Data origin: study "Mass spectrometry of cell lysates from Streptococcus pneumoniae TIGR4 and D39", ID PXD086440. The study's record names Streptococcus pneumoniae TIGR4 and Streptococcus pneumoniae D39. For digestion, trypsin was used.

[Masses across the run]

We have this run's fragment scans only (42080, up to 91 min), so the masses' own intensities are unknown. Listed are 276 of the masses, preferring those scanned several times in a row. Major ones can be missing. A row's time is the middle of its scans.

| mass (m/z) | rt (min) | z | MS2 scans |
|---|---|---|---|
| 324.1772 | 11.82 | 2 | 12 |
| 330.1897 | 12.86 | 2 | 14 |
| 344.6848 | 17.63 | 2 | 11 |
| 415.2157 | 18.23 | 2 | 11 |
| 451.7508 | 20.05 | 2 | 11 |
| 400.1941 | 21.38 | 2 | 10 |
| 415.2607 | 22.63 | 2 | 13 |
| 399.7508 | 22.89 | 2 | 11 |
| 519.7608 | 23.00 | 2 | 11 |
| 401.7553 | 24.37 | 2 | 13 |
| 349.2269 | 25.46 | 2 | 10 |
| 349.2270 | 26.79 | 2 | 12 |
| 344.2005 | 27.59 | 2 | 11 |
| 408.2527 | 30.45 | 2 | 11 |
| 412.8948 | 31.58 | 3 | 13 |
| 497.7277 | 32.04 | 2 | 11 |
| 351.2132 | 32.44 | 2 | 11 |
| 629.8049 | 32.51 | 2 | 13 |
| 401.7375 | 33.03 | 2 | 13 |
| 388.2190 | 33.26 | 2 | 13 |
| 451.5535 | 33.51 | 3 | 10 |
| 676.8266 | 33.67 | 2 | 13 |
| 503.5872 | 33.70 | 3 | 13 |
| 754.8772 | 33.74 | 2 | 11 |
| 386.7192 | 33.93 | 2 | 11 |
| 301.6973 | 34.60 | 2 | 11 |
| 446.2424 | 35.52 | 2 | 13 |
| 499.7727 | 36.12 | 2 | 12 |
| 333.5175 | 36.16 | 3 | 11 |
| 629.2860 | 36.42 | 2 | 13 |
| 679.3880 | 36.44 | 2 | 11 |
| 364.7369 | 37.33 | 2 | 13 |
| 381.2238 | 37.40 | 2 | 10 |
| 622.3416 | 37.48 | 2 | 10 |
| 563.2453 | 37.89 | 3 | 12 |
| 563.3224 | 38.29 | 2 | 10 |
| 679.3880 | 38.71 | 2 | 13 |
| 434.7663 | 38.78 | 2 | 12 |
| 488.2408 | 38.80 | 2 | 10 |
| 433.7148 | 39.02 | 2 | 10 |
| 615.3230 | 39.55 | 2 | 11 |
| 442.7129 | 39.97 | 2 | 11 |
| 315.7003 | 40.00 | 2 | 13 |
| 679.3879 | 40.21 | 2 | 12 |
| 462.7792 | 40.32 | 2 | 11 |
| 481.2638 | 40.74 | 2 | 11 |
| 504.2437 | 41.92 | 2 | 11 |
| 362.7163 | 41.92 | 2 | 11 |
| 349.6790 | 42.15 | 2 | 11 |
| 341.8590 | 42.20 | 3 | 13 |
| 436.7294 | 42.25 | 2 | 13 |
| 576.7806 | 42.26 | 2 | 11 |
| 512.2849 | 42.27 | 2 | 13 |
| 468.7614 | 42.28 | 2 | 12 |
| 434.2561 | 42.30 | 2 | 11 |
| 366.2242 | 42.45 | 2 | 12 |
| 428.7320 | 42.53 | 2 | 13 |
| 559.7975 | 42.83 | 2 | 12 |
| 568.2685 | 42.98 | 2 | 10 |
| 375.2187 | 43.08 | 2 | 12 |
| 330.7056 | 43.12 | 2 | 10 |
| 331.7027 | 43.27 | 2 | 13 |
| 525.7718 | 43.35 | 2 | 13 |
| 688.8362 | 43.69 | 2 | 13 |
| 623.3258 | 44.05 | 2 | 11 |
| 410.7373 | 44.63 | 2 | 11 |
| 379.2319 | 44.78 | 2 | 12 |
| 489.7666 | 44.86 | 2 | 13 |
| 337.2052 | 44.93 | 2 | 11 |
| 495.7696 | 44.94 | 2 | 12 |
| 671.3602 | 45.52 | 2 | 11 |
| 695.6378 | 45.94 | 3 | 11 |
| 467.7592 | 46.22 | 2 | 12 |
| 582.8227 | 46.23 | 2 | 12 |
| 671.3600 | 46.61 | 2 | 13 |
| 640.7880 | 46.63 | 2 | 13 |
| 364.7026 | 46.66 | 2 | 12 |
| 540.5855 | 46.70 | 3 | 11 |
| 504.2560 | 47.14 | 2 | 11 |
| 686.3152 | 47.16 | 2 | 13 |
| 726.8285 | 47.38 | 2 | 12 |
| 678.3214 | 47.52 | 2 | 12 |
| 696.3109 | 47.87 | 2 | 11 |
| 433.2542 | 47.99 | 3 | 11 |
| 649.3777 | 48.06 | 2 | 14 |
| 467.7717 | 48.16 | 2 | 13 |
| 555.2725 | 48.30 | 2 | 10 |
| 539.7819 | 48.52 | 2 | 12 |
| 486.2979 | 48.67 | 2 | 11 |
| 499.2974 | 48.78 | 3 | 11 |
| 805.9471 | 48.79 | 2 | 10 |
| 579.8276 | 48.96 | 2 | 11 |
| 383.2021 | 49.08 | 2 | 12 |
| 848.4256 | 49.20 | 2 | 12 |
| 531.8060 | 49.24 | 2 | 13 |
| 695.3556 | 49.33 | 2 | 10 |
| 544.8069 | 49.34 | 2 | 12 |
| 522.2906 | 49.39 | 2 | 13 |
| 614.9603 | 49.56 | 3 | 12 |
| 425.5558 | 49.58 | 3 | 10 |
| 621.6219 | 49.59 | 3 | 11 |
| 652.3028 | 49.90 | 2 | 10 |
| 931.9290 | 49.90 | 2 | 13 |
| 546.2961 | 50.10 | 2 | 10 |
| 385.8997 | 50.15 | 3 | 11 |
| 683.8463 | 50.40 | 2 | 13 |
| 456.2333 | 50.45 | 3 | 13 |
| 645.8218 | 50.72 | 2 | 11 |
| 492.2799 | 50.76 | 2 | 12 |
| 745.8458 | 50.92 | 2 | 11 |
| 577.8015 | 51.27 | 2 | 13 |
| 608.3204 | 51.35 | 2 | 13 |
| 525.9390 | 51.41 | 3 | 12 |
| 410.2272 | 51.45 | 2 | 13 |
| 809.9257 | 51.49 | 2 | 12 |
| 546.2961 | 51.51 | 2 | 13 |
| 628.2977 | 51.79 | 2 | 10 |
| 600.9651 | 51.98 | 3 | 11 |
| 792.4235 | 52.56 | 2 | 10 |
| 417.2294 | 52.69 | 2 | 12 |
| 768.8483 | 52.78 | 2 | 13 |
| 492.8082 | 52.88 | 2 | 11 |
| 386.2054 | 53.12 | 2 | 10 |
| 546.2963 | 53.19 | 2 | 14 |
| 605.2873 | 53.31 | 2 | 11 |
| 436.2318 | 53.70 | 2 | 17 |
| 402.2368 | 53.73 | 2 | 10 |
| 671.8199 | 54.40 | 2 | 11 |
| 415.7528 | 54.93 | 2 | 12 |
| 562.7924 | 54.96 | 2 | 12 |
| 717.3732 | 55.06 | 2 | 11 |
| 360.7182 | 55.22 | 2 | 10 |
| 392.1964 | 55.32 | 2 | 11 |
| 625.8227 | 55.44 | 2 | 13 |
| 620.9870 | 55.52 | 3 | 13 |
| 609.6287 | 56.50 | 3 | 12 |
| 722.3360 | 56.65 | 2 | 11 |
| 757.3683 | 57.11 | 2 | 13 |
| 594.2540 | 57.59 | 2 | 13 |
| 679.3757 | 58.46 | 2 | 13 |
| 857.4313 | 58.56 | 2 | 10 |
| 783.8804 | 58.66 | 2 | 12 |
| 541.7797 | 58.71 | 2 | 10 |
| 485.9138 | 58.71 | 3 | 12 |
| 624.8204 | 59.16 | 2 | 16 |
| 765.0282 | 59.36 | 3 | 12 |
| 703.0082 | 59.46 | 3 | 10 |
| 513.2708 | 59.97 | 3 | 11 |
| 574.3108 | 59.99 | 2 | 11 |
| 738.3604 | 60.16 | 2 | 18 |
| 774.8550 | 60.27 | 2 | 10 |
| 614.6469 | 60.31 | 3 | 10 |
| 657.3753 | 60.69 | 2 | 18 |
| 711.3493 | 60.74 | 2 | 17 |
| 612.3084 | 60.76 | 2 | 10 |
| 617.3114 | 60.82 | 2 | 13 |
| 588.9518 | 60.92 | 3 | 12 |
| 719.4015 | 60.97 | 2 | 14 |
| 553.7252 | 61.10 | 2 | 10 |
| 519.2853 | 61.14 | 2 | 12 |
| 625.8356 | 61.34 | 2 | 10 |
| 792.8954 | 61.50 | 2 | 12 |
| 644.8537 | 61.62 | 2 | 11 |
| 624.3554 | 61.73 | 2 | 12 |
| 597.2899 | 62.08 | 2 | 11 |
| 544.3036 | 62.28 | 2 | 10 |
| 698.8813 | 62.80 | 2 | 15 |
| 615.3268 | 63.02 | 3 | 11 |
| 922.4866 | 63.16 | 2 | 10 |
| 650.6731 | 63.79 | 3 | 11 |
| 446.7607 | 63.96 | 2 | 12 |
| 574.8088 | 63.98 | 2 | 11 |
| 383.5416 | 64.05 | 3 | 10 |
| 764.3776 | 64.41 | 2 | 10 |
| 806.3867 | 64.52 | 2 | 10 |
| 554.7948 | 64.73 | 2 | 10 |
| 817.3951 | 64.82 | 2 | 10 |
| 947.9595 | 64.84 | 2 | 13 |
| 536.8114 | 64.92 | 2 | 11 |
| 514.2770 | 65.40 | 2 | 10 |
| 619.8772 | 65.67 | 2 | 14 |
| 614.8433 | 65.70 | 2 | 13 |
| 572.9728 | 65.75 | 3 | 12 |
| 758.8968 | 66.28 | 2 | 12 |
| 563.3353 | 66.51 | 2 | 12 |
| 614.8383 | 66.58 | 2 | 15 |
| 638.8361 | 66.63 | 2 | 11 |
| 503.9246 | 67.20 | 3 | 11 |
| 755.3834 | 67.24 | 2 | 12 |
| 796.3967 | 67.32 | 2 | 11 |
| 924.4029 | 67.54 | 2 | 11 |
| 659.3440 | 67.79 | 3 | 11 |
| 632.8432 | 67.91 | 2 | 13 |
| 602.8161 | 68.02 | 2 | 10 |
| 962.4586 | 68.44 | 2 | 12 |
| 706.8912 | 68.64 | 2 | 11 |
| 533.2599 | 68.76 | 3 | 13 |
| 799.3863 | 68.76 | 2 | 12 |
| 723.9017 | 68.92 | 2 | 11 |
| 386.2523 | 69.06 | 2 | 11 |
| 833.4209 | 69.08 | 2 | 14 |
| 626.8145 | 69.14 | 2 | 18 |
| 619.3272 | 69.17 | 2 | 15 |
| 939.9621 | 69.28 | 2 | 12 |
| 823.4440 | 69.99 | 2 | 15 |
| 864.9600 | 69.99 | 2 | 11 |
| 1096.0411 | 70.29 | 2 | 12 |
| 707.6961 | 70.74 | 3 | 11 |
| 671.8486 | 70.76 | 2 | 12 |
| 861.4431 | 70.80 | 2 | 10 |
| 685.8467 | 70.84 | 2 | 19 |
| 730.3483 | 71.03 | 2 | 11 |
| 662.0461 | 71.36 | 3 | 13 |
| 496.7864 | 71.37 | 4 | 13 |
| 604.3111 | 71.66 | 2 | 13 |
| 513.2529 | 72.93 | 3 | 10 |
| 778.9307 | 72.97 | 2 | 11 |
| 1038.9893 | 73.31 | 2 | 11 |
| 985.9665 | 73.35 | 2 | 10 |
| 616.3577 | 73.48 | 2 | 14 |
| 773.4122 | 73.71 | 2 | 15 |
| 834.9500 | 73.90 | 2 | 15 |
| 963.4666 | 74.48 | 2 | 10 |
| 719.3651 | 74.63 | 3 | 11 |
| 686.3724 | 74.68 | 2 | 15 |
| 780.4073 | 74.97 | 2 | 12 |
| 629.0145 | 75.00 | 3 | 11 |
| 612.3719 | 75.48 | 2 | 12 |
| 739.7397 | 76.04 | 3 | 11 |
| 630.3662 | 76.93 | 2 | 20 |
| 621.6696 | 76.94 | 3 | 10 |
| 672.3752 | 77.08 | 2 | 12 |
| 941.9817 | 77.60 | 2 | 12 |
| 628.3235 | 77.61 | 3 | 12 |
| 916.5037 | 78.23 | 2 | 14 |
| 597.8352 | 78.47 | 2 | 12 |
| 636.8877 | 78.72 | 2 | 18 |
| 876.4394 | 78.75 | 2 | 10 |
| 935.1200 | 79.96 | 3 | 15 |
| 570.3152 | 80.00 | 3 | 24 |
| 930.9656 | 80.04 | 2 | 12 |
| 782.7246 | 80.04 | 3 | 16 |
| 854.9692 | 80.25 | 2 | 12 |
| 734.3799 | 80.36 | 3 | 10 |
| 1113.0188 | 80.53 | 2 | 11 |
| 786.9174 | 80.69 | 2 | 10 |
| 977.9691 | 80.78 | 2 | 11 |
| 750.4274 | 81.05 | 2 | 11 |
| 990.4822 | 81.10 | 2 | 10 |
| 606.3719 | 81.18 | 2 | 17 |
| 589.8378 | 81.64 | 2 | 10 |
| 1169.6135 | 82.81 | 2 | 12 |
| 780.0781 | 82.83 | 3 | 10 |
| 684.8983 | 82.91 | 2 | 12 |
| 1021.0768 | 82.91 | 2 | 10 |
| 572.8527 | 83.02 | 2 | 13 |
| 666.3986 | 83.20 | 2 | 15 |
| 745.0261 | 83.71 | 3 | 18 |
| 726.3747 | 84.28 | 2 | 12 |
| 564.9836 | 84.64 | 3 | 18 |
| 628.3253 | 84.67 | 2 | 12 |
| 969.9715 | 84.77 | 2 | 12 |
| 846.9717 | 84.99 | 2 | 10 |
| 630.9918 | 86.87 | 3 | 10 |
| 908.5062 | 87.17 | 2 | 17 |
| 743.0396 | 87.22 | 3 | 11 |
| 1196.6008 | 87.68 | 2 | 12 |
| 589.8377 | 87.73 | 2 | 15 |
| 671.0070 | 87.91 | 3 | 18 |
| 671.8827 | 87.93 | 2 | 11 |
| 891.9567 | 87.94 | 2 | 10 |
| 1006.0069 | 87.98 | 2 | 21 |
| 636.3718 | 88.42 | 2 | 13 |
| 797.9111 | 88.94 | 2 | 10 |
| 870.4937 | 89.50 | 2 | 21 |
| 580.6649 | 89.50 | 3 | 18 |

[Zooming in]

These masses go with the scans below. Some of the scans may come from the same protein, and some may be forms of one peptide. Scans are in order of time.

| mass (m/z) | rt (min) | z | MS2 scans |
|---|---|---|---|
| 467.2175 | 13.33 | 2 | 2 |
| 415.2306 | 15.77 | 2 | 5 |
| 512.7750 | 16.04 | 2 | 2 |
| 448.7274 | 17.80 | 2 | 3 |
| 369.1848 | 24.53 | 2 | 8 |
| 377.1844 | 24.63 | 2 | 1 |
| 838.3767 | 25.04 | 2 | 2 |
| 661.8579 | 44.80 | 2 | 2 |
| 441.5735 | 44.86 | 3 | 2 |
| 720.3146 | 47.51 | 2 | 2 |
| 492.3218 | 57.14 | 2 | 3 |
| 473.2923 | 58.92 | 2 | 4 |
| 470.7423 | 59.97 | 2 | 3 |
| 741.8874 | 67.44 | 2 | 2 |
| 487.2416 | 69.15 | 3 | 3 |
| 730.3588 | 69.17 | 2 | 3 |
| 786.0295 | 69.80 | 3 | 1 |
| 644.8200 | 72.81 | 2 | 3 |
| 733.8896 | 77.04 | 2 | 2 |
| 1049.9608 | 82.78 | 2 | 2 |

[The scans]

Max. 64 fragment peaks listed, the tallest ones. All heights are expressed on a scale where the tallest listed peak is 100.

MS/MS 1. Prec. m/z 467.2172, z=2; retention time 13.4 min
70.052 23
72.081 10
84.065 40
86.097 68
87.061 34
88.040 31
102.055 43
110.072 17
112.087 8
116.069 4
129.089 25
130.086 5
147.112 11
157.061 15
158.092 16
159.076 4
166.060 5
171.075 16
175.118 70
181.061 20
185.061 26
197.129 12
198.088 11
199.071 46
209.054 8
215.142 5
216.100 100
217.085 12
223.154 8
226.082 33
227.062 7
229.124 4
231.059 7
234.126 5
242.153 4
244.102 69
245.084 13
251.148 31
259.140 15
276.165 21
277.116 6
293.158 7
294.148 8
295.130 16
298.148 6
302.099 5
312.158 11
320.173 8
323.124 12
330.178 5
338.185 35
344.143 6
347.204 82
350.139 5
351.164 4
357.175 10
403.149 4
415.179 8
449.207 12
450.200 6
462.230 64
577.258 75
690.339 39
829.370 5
Interpretation: NEIDDATR, probability 0.99
Protein: 4-alpha-glucanotransferase (malQ, P0A3Q0)
Fragment annotation: 86.097 -> immonium L/I; 88.040 -> immonium D; 102.055 -> immonium E; 112.087 -> immonium R-NH3; 158.092 -> y1-NH3; 175.118 -> y1; 216.100 -> a2; 226.082 -> b2-H2O; 231.059 -> int DD; 259.140 -> y2-NH3; 276.165 -> y2; 302.099 -> int DDA; 330.178 -> y3-NH3; 344.143 -> int IDD; 347.204 -> y3; 357.175 -> b3; 415.179 -> int IDDA; 462.230 -> y4; 577.258 -> y5; 690.339 -> y6

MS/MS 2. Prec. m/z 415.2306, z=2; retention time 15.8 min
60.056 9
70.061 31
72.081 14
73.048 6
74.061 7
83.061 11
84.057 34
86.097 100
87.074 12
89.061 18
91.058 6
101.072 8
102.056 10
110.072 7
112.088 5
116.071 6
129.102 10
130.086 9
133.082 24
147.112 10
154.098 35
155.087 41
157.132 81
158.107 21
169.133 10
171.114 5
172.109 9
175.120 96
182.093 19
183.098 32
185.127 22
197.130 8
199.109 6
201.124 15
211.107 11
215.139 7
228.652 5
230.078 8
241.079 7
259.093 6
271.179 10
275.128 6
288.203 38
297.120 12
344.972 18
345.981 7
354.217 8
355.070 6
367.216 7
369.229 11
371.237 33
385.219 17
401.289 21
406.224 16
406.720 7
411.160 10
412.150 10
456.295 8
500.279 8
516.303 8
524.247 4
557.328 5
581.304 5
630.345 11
Interpretation: no reliable match

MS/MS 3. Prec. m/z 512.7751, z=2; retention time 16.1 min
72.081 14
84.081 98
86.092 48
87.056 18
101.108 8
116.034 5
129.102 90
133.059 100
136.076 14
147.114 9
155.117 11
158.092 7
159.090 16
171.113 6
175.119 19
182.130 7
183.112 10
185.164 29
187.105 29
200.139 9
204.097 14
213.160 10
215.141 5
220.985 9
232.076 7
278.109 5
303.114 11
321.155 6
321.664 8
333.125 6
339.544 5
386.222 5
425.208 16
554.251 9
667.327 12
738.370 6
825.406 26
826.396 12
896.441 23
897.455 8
Interpretation: KASALESYR, probability 0.99
Protein: 4-alpha-glucanotransferase (malQ, P0A3Q0)
Fragment annotation: 84.081 -> immonium K-NH3; 101.108 -> a1; 136.076 -> immonium Y; 158.092 -> y1-NH3; 175.119 -> y1; 182.130 -> b2-H2O; 183.112 -> b2-NH3; 200.139 -> b2; 321.155 -> y2-NH3; 425.208 -> y3; 554.251 -> y4; 667.327 -> y5; 738.370 -> y6; 825.406 -> y7; 896.441 -> y8

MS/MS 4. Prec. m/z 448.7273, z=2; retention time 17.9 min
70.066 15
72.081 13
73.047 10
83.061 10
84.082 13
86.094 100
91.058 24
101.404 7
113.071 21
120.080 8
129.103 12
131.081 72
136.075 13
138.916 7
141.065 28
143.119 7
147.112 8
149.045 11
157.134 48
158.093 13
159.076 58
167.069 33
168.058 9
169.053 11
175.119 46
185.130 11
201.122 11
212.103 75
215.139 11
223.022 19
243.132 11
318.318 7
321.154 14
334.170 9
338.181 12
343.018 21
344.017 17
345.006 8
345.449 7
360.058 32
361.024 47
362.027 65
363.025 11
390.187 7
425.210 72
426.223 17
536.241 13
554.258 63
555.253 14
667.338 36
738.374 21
Relative to scan 3, the neutral mass is about 128.10 Da lighter. Shared peaks include scan 3's y1, y3, y4, y5 and y6.
Interpretation: ASALESYR, probability 0.99
Protein: 4-alpha-glucanotransferase (malQ, P0A3Q0)
Fragment annotation: 86.094 -> immonium L/I; 131.081 -> a2; 136.075 -> immonium Y; 141.065 -> b2-H2O; 158.093 -> y1-NH3; 159.076 -> b2; 175.119 -> y1; 212.103 -> b3-H2O; 215.139 -> int LE-CO; 243.132 -> int LE; 321.154 -> y2-NH3; 334.170 -> y5++; 338.181 -> y2; 425.210 -> y3; 536.241 -> y4-H2O; 554.258 -> y4; 667.338 -> y5; 738.374 -> y6

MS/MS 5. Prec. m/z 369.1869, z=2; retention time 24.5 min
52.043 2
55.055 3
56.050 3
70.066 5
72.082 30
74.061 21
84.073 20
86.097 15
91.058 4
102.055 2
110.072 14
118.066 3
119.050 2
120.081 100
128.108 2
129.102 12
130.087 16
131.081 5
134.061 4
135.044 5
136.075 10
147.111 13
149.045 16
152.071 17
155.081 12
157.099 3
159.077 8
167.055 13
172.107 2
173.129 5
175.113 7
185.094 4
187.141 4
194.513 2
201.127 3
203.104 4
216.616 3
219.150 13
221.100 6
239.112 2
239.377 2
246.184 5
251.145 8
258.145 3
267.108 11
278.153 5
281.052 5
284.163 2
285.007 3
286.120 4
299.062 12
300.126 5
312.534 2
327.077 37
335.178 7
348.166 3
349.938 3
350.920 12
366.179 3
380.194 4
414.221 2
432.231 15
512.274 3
Interpretation: TGFPGMK, probability 0.99
Protein: 4-alpha-glucanotransferase (malQ, P0A3Q0)
Fragment annotation: 70.066 -> immonium P; 74.061 -> a1; 120.081 -> immonium F; 129.102 -> y1-H2O; 130.087 -> y1-NH3; 131.081 -> a2; 147.111 -> y1; 159.077 -> b2; 216.616 -> y4++; 278.153 -> y2; 286.120 -> int PGM; 335.178 -> y3; 414.221 -> y4-H2O; 432.231 -> y4

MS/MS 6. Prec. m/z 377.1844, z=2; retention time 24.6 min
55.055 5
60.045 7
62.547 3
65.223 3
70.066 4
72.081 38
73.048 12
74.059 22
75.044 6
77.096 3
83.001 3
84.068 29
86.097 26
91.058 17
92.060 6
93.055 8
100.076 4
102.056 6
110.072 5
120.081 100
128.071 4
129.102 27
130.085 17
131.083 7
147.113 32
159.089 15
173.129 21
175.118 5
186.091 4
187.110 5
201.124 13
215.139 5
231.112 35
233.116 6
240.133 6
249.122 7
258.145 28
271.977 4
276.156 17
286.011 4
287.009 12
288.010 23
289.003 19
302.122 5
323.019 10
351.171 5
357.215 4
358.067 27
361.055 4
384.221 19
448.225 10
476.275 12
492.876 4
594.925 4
Relative to scan 5, this peptide measures about 16.00 Da heavier. Shared peaks include scan 5's y1. Shifted by that mass: scan 5's y3 to 351.171, y4 to 448.225.
Interpretation: TGFPGM[Oxidation]K, probability 0.90
Protein: 4-alpha-glucanotransferase (malQ, P0A3Q0)
Fragment annotation: 70.066 -> immonium P; 74.059 -> a1; 120.081 -> immonium F; 129.102 -> y1-H2O; 130.085 -> y1-NH3; 131.083 -> a2; 147.113 -> y1; 351.171 -> y3; 384.221 -> y4-CH4SO; 448.225 -> y4

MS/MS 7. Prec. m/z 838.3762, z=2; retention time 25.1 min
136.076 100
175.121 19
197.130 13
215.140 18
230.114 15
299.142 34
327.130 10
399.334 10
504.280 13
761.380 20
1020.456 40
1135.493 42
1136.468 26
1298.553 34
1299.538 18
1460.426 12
Interpretation: LTYYDGSDQESLER, probability 0.99
Protein: Oligopeptide-binding protein AliB (aliB, P0A4G0)
Fragment annotation: 136.076 -> immonium Y; 175.121 -> y1; 197.130 -> b2-H2O; 215.140 -> b2; 504.280 -> y4; 761.380 -> y6; 1020.456 -> y9; 1135.493 -> y10; 1298.553 -> y11

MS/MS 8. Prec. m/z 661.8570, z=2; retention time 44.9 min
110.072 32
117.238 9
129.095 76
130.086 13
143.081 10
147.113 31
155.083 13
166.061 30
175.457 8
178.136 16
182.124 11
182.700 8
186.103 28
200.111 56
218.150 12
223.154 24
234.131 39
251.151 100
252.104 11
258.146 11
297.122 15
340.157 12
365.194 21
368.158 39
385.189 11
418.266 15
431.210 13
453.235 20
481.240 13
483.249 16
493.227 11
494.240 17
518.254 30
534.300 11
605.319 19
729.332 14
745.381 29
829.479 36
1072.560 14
Interpretation: LHNEPSVQAISK, probability 0.99
Protein: RNA methylase family protein UPF0020, putative (SPD_0341, A0A0H2ZS09)
Fragment annotation: 110.072 -> immonium H; 130.086 -> y1-NH3; 147.113 -> y1; 223.154 -> a2; 251.151 -> b2; 365.194 -> b3; 418.266 -> y4; 453.235 -> b8++; 494.240 -> b4; 605.319 -> y11++; 829.479 -> y8; 1072.560 -> y10

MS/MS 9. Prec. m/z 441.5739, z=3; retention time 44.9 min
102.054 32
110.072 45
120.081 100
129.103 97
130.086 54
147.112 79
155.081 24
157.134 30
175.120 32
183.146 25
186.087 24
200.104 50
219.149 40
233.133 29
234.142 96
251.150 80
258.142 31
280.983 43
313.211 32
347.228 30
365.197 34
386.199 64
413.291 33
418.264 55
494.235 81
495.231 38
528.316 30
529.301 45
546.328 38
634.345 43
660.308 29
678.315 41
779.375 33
The same neutral mass as scan 8, in a different charge state and at about the same time. The peaks in common include that scan's b2, b3, b4, y1 and y4.
Interpretation: LHNEPSVQAISK, probability 0.99
Protein: RNA methylase family protein UPF0020, putative (SPD_0341, A0A0H2ZS09)
Fragment annotation: 102.054 -> immonium E; 110.072 -> immonium H; 129.103 -> y1-H2O; 130.086 -> y1-NH3; 147.112 -> y1; 200.104 -> int QA; 234.142 -> y2; 251.150 -> b2; 347.228 -> y3; 365.197 -> b3; 418.264 -> y4; 494.235 -> b4; 528.316 -> y5-H2O; 529.301 -> y5-NH3; 546.328 -> y5; 660.308 -> b6-H2O; 678.315 -> b6

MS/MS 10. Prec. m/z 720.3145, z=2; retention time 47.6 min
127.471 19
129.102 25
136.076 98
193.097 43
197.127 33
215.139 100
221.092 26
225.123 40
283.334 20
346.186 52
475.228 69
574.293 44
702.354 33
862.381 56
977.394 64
Interpretation: ELGYDC[Carbamidomethyl]QVENGR, probability 0.99
Protein: RNA methylase family protein UPF0020, putative (SPD_0341, A0A0H2ZS09)
Fragment annotation: 136.076 -> immonium Y; 193.097 -> int GY-CO; 215.139 -> a2; 221.092 -> int GY; 225.123 -> b2-H2O; 346.186 -> y3; 475.228 -> y4; 574.293 -> y5; 702.354 -> y6; 862.381 -> y7; 977.394 -> y8

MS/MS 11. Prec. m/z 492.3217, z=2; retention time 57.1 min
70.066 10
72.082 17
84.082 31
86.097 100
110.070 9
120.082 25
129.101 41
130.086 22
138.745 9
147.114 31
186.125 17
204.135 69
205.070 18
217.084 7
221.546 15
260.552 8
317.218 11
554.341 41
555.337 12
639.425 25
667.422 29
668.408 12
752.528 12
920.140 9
Interpretation: not identified

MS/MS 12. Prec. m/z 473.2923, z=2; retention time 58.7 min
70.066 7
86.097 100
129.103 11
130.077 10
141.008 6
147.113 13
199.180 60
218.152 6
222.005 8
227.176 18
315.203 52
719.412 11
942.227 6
Interpretation: IIVGTFPAK, probability 0.99
Protein: RNA methylase family protein UPF0020, putative (SPD_0341, A0A0H2ZS09)
Fragment annotation: 70.066 -> immonium P; 86.097 -> immonium L/I; 129.103 -> y1-H2O; 147.113 -> y1; 199.180 -> a2; 218.152 -> y2; 227.176 -> b2; 315.203 -> y3; 719.412 -> y7

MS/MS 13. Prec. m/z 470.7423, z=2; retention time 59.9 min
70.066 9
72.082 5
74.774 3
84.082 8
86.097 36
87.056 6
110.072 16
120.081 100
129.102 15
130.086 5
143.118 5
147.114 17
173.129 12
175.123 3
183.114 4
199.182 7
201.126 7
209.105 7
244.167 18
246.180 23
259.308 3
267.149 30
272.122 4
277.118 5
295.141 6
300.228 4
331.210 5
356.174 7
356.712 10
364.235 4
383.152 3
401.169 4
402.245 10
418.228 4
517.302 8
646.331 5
Interpretation: FFEVGDVK, probability 0.99
Protein: 4-alpha-glucanotransferase (malQ, P0A3Q0)
Fragment annotation: 72.082 -> immonium V; 84.082 -> immonium K-NH3; 120.081 -> immonium F; 129.102 -> y1-H2O; 130.086 -> y1-NH3; 147.114 -> y1; 246.180 -> y2; 267.149 -> a2; 272.122 -> int VGD; 277.118 -> int FE; 295.141 -> b2; 418.228 -> y4; 517.302 -> y5; 646.331 -> y6

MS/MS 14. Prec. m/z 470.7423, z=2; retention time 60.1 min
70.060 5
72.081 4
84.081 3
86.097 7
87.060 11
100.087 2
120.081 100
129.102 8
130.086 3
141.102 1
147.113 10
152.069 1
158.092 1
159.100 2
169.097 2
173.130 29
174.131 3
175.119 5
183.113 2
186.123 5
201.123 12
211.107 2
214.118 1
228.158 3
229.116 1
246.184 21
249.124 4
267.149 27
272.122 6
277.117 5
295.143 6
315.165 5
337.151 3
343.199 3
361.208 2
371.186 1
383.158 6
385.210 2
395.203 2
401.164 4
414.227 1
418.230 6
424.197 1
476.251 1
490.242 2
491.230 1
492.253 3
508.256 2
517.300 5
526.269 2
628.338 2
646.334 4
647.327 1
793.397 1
Same precursor as scan 13 and at about the same time. The peaks in common include that scan's b2, y1, y2, y4, y5 and y6.
Interpretation: FFEVGDVK, probability 0.99
Protein: 4-alpha-glucanotransferase (malQ, P0A3Q0)
Fragment annotation: 72.081 -> immonium V; 84.081 -> immonium K-NH3; 120.081 -> immonium F; 129.102 -> y1-H2O; 130.086 -> y1-NH3; 147.113 -> y1; 246.184 -> y2; 249.124 -> int FE-CO; 267.149 -> a2; 272.122 -> int VGD; 277.117 -> int FE; 295.143 -> b2; 315.165 -> y6-NH3++; 343.199 -> y3-H2O; 361.208 -> y3; 401.164 -> int EVGD; 418.230 -> y4; 517.300 -> y5; 628.338 -> y6-H2O; 646.334 -> y6; 793.397 -> y7

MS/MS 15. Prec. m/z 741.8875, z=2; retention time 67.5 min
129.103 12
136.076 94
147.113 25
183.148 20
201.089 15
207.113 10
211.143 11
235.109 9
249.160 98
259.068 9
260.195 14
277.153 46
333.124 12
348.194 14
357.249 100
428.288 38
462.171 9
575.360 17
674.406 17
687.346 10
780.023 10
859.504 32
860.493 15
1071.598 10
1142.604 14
Interpretation: LYAEM[Oxidation]GQVFAPLK, probability 0.95
Protein: RNA methylase family protein UPF0020, putative (SPD_0341, A0A0H2ZS09)
Fragment annotation: 129.103 -> y1-H2O; 136.076 -> immonium Y; 147.113 -> y1; 183.148 -> int PL-CO; 201.089 -> int AE; 207.113 -> int YA-CO; 211.143 -> int PL; 235.109 -> int YA; 249.160 -> a2; 260.195 -> y2; 277.153 -> b2; 333.124 -> int M[Oxidation]GQ; 348.194 -> b3; 357.249 -> y3; 428.288 -> y4; 575.360 -> y5; 859.504 -> y8

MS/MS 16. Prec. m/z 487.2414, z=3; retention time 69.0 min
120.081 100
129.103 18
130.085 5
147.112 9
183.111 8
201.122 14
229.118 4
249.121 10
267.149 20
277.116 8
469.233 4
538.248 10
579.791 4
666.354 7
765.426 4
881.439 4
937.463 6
Compared with scan 13, this peptide measures about 519.23 Da heavier. Shared peaks include scan 13's y1. Moved by the same mass: scan 13's y2 to 765.426 (y6 here), y4 to 937.463 (y8 here).
Interpretation: FFEVGDVKDFEK, probability 0.90
Protein: 4-alpha-glucanotransferase (malQ, P0A3Q0)
Fragment annotation: 120.081 -> immonium F; 129.103 -> y1-H2O; 130.085 -> y1-NH3; 147.112 -> y1; 201.122 -> int EV-CO; 229.118 -> int EV; 249.121 -> int FE-CO; 267.149 -> a2; 277.116 -> int FE; 469.233 -> y8++; 538.248 -> y4; 666.354 -> y5; 765.426 -> y6; 937.463 -> y8

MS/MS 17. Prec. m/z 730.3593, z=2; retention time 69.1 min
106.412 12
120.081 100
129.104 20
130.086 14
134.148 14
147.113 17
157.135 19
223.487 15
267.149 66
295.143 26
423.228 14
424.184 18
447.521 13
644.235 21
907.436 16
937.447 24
Against scan 13, this peptide measures about 519.23 Da heavier. The peaks in common include that scan's b2 and y1. Moved by the same mass: scan 13's y4 to 937.447 (y8 here).
Interpretation: FFEVGDVKDFEK, probability 0.90
Protein: 4-alpha-glucanotransferase (malQ, P0A3Q0)
Fragment annotation: 120.081 -> immonium F; 130.086 -> y1-NH3; 147.113 -> y1; 267.149 -> a2; 295.143 -> b2; 423.228 -> y3; 424.184 -> b3; 937.447 -> y8

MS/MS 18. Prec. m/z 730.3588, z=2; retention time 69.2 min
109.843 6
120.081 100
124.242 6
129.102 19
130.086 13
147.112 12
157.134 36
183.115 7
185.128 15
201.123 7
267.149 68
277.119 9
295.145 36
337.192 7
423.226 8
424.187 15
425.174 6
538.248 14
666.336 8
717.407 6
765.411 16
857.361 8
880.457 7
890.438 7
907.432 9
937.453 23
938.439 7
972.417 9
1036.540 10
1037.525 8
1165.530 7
Same neutral mass as scan 16, in a different charge state and at about the same time. Recurring here: that scan's y1, y4, y6 and y8.
Interpretation: FFEVGDVKDFEK, probability 0.99
Protein: 4-alpha-glucanotransferase (malQ, P0A3Q0)
Fragment annotation: 120.081 -> immonium F; 129.102 -> y1-H2O; 130.086 -> y1-NH3; 147.112 -> y1; 267.149 -> a2; 277.119 -> int FE; 295.145 -> b2; 423.226 -> y3; 424.187 -> b3; 538.248 -> y4; 666.336 -> y5; 765.411 -> y6; 880.457 -> y7; 937.453 -> y8; 1036.540 -> y9

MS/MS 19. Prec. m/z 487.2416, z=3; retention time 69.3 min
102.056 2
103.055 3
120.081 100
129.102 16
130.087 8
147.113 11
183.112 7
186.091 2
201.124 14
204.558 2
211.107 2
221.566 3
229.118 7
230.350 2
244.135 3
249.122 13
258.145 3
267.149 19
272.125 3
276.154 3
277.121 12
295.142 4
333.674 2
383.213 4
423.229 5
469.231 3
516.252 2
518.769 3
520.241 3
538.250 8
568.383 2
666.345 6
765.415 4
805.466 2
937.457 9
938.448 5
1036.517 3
Same neutral mass as scan 18, in a different charge state and at about the same time. Recurring here: that scan's b2, y1, y3, y4, y5, y6, y8 and y9.
Interpretation: FFEVGDVKDFEK, probability 0.99
Protein: 4-alpha-glucanotransferase (malQ, P0A3Q0)
Fragment annotation: 102.056 -> immonium E; 120.081 -> immonium F; 129.102 -> y1-H2O; 130.087 -> y1-NH3; 147.113 -> y1; 201.124 -> int EV-CO; 211.107 -> int EV-H2O; 229.118 -> int EV; 258.145 -> y2-H2O; 267.149 -> a2; 272.125 -> int VGD; 276.154 -> y2; 295.142 -> b2; 333.674 -> y5++; 383.213 -> y6++; 423.229 -> y3; 469.231 -> y8++; 518.769 -> y9++; 520.241 -> y4-H2O; 538.250 -> y4; 666.345 -> y5; 765.415 -> y6; 937.457 -> y8; 1036.517 -> y9

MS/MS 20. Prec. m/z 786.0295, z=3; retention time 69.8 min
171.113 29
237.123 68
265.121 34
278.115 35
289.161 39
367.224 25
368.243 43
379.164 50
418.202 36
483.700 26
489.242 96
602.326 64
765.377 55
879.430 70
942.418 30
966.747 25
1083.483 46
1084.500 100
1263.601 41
Interpretation: TYNYVYSSDPSSLNYLAENR, probability 0.90
Protein: Oligopeptide-binding protein AliB (aliB, P0A4G0)
Fragment annotation: 237.123 -> a2; 265.121 -> b2; 278.115 -> int YN; 289.161 -> y2; 379.164 -> b3; 418.202 -> y3; 489.242 -> y4; 602.326 -> y5; 765.377 -> y6; 879.430 -> y7

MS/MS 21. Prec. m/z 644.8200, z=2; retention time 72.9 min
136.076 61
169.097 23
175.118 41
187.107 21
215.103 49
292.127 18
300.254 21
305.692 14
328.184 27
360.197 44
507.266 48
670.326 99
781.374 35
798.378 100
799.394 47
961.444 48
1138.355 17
Interpretation: VDLYQYFGQR, probability 0.99
Protein: RNA methylase family protein UPF0020, putative (SPD_0341, A0A0H2ZS09)
Fragment annotation: 136.076 -> immonium Y; 175.118 -> y1; 187.107 -> a2; 215.103 -> b2; 292.127 -> int YQ; 328.184 -> b3; 360.197 -> y3; 507.266 -> y4; 670.326 -> y5; 798.378 -> y6; 961.444 -> y7

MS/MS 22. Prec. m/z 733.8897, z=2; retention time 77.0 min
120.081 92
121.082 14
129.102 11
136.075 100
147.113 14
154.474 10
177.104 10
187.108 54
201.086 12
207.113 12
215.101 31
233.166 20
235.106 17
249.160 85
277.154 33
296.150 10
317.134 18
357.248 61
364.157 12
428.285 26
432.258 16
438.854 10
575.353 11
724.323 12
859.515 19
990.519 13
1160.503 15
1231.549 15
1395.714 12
Compared with scan 15, the neutral mass is about 16.00 Da lighter. Recurring here: that scan's b2, y1, y3, y4 and y5.
Interpretation: LYAEMGQVFAPLK, probability 0.99
Protein: RNA methylase family protein UPF0020, putative (SPD_0341, A0A0H2ZS09)
Fragment annotation: 120.081 -> immonium F; 121.082 -> immonium F isotope; 129.102 -> y1-H2O; 136.075 -> immonium Y; 147.113 -> y1; 201.086 -> int AE; 207.113 -> int YA-CO; 235.106 -> int YA; 249.160 -> a2; 277.154 -> b2; 357.248 -> y3; 428.285 -> y4; 575.353 -> y5

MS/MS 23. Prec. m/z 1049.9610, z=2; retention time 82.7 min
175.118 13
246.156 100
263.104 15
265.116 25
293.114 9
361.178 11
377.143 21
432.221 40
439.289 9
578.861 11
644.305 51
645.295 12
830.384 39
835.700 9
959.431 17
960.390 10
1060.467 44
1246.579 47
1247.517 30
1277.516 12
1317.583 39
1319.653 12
Interpretation: EYFDNLAWTEWPDADAR, probability 0.99
Protein: 4-alpha-glucanotransferase (malQ, P0A3Q0)
Fragment annotation: 175.118 -> y1; 246.156 -> y2; 263.104 -> int FD; 265.116 -> a2; 293.114 -> b2; 361.178 -> y3; 432.221 -> y4; 644.305 -> y6; 830.384 -> y7; 959.431 -> y8; 1060.467 -> y9; 1317.583 -> y11

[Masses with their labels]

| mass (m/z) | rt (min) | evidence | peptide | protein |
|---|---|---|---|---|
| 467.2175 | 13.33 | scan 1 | NEIDDATR | malQ |
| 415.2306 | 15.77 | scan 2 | unknown | - |
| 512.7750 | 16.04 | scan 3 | KASALESYR | malQ |
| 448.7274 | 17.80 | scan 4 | ASALESYR | malQ |
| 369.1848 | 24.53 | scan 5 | TGFPGMK | malQ |
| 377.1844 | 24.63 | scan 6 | TGFPGM[Oxidation]K | malQ |
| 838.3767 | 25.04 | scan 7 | LTYYDGSDQESLER | aliB |
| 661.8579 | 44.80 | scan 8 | LHNEPSVQAISK | RNA methylase family protein UPF0020, putative (A0A0H2ZS09) |
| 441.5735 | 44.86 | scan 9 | LHNEPSVQAISK | RNA methylase family protein UPF0020, putative (A0A0H2ZS09) |
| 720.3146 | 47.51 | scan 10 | ELGYDC[Carbamidomethyl]QVENGR | RNA methylase family protein UPF0020, putative (A0A0H2ZS09) |
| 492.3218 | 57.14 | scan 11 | unknown | - |
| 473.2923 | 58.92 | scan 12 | IIVGTFPAK | RNA methylase family protein UPF0020, putative (A0A0H2ZS09) |
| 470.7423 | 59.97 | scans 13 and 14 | FFEVGDVK | malQ |
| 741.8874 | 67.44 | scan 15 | LYAEM[Oxidation]GQVFAPLK | RNA methylase family protein UPF0020, putative (A0A0H2ZS09) |
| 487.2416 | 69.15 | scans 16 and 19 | FFEVGDVKDFEK | malQ |
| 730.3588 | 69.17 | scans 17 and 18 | FFEVGDVKDFEK | malQ |
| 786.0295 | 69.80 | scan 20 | TYNYVYSSDPSSLNYLAENR | aliB |
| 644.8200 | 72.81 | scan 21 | VDLYQYFGQR | RNA methylase family protein UPF0020, putative (A0A0H2ZS09) |
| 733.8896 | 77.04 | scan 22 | LYAEMGQVFAPLK | RNA methylase family protein UPF0020, putative (A0A0H2ZS09) |
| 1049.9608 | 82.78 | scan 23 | EYFDNLAWTEWPDADAR | malQ |

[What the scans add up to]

- Scans 1, 3, 4, 5, 6, 13, 14, 16, 17, 18, 19 and 23: 7 peptides of 4-alpha-glucanotransferase (malQ, P0A3Q0). These scans cover residues 119-130, 150-166, 169-177, 358-364 and 405-412 of its 505 residues.
- Scans 7 and 20: 2 peptides of Oligopeptide-binding protein AliB (aliB, P0A4G0). These scans cover residues 34-53 and 249-262 of its 652 residues.
- Scans 8, 9, 10, 12, 15, 21 and 22: 5 peptides of RNA methylase family protein UPF0020, putative (SPD_0341, A0A0H2ZS09). These scans cover residues 25-36, 61-69, 105-116, 323-335 and 369-378 of its 385 residues.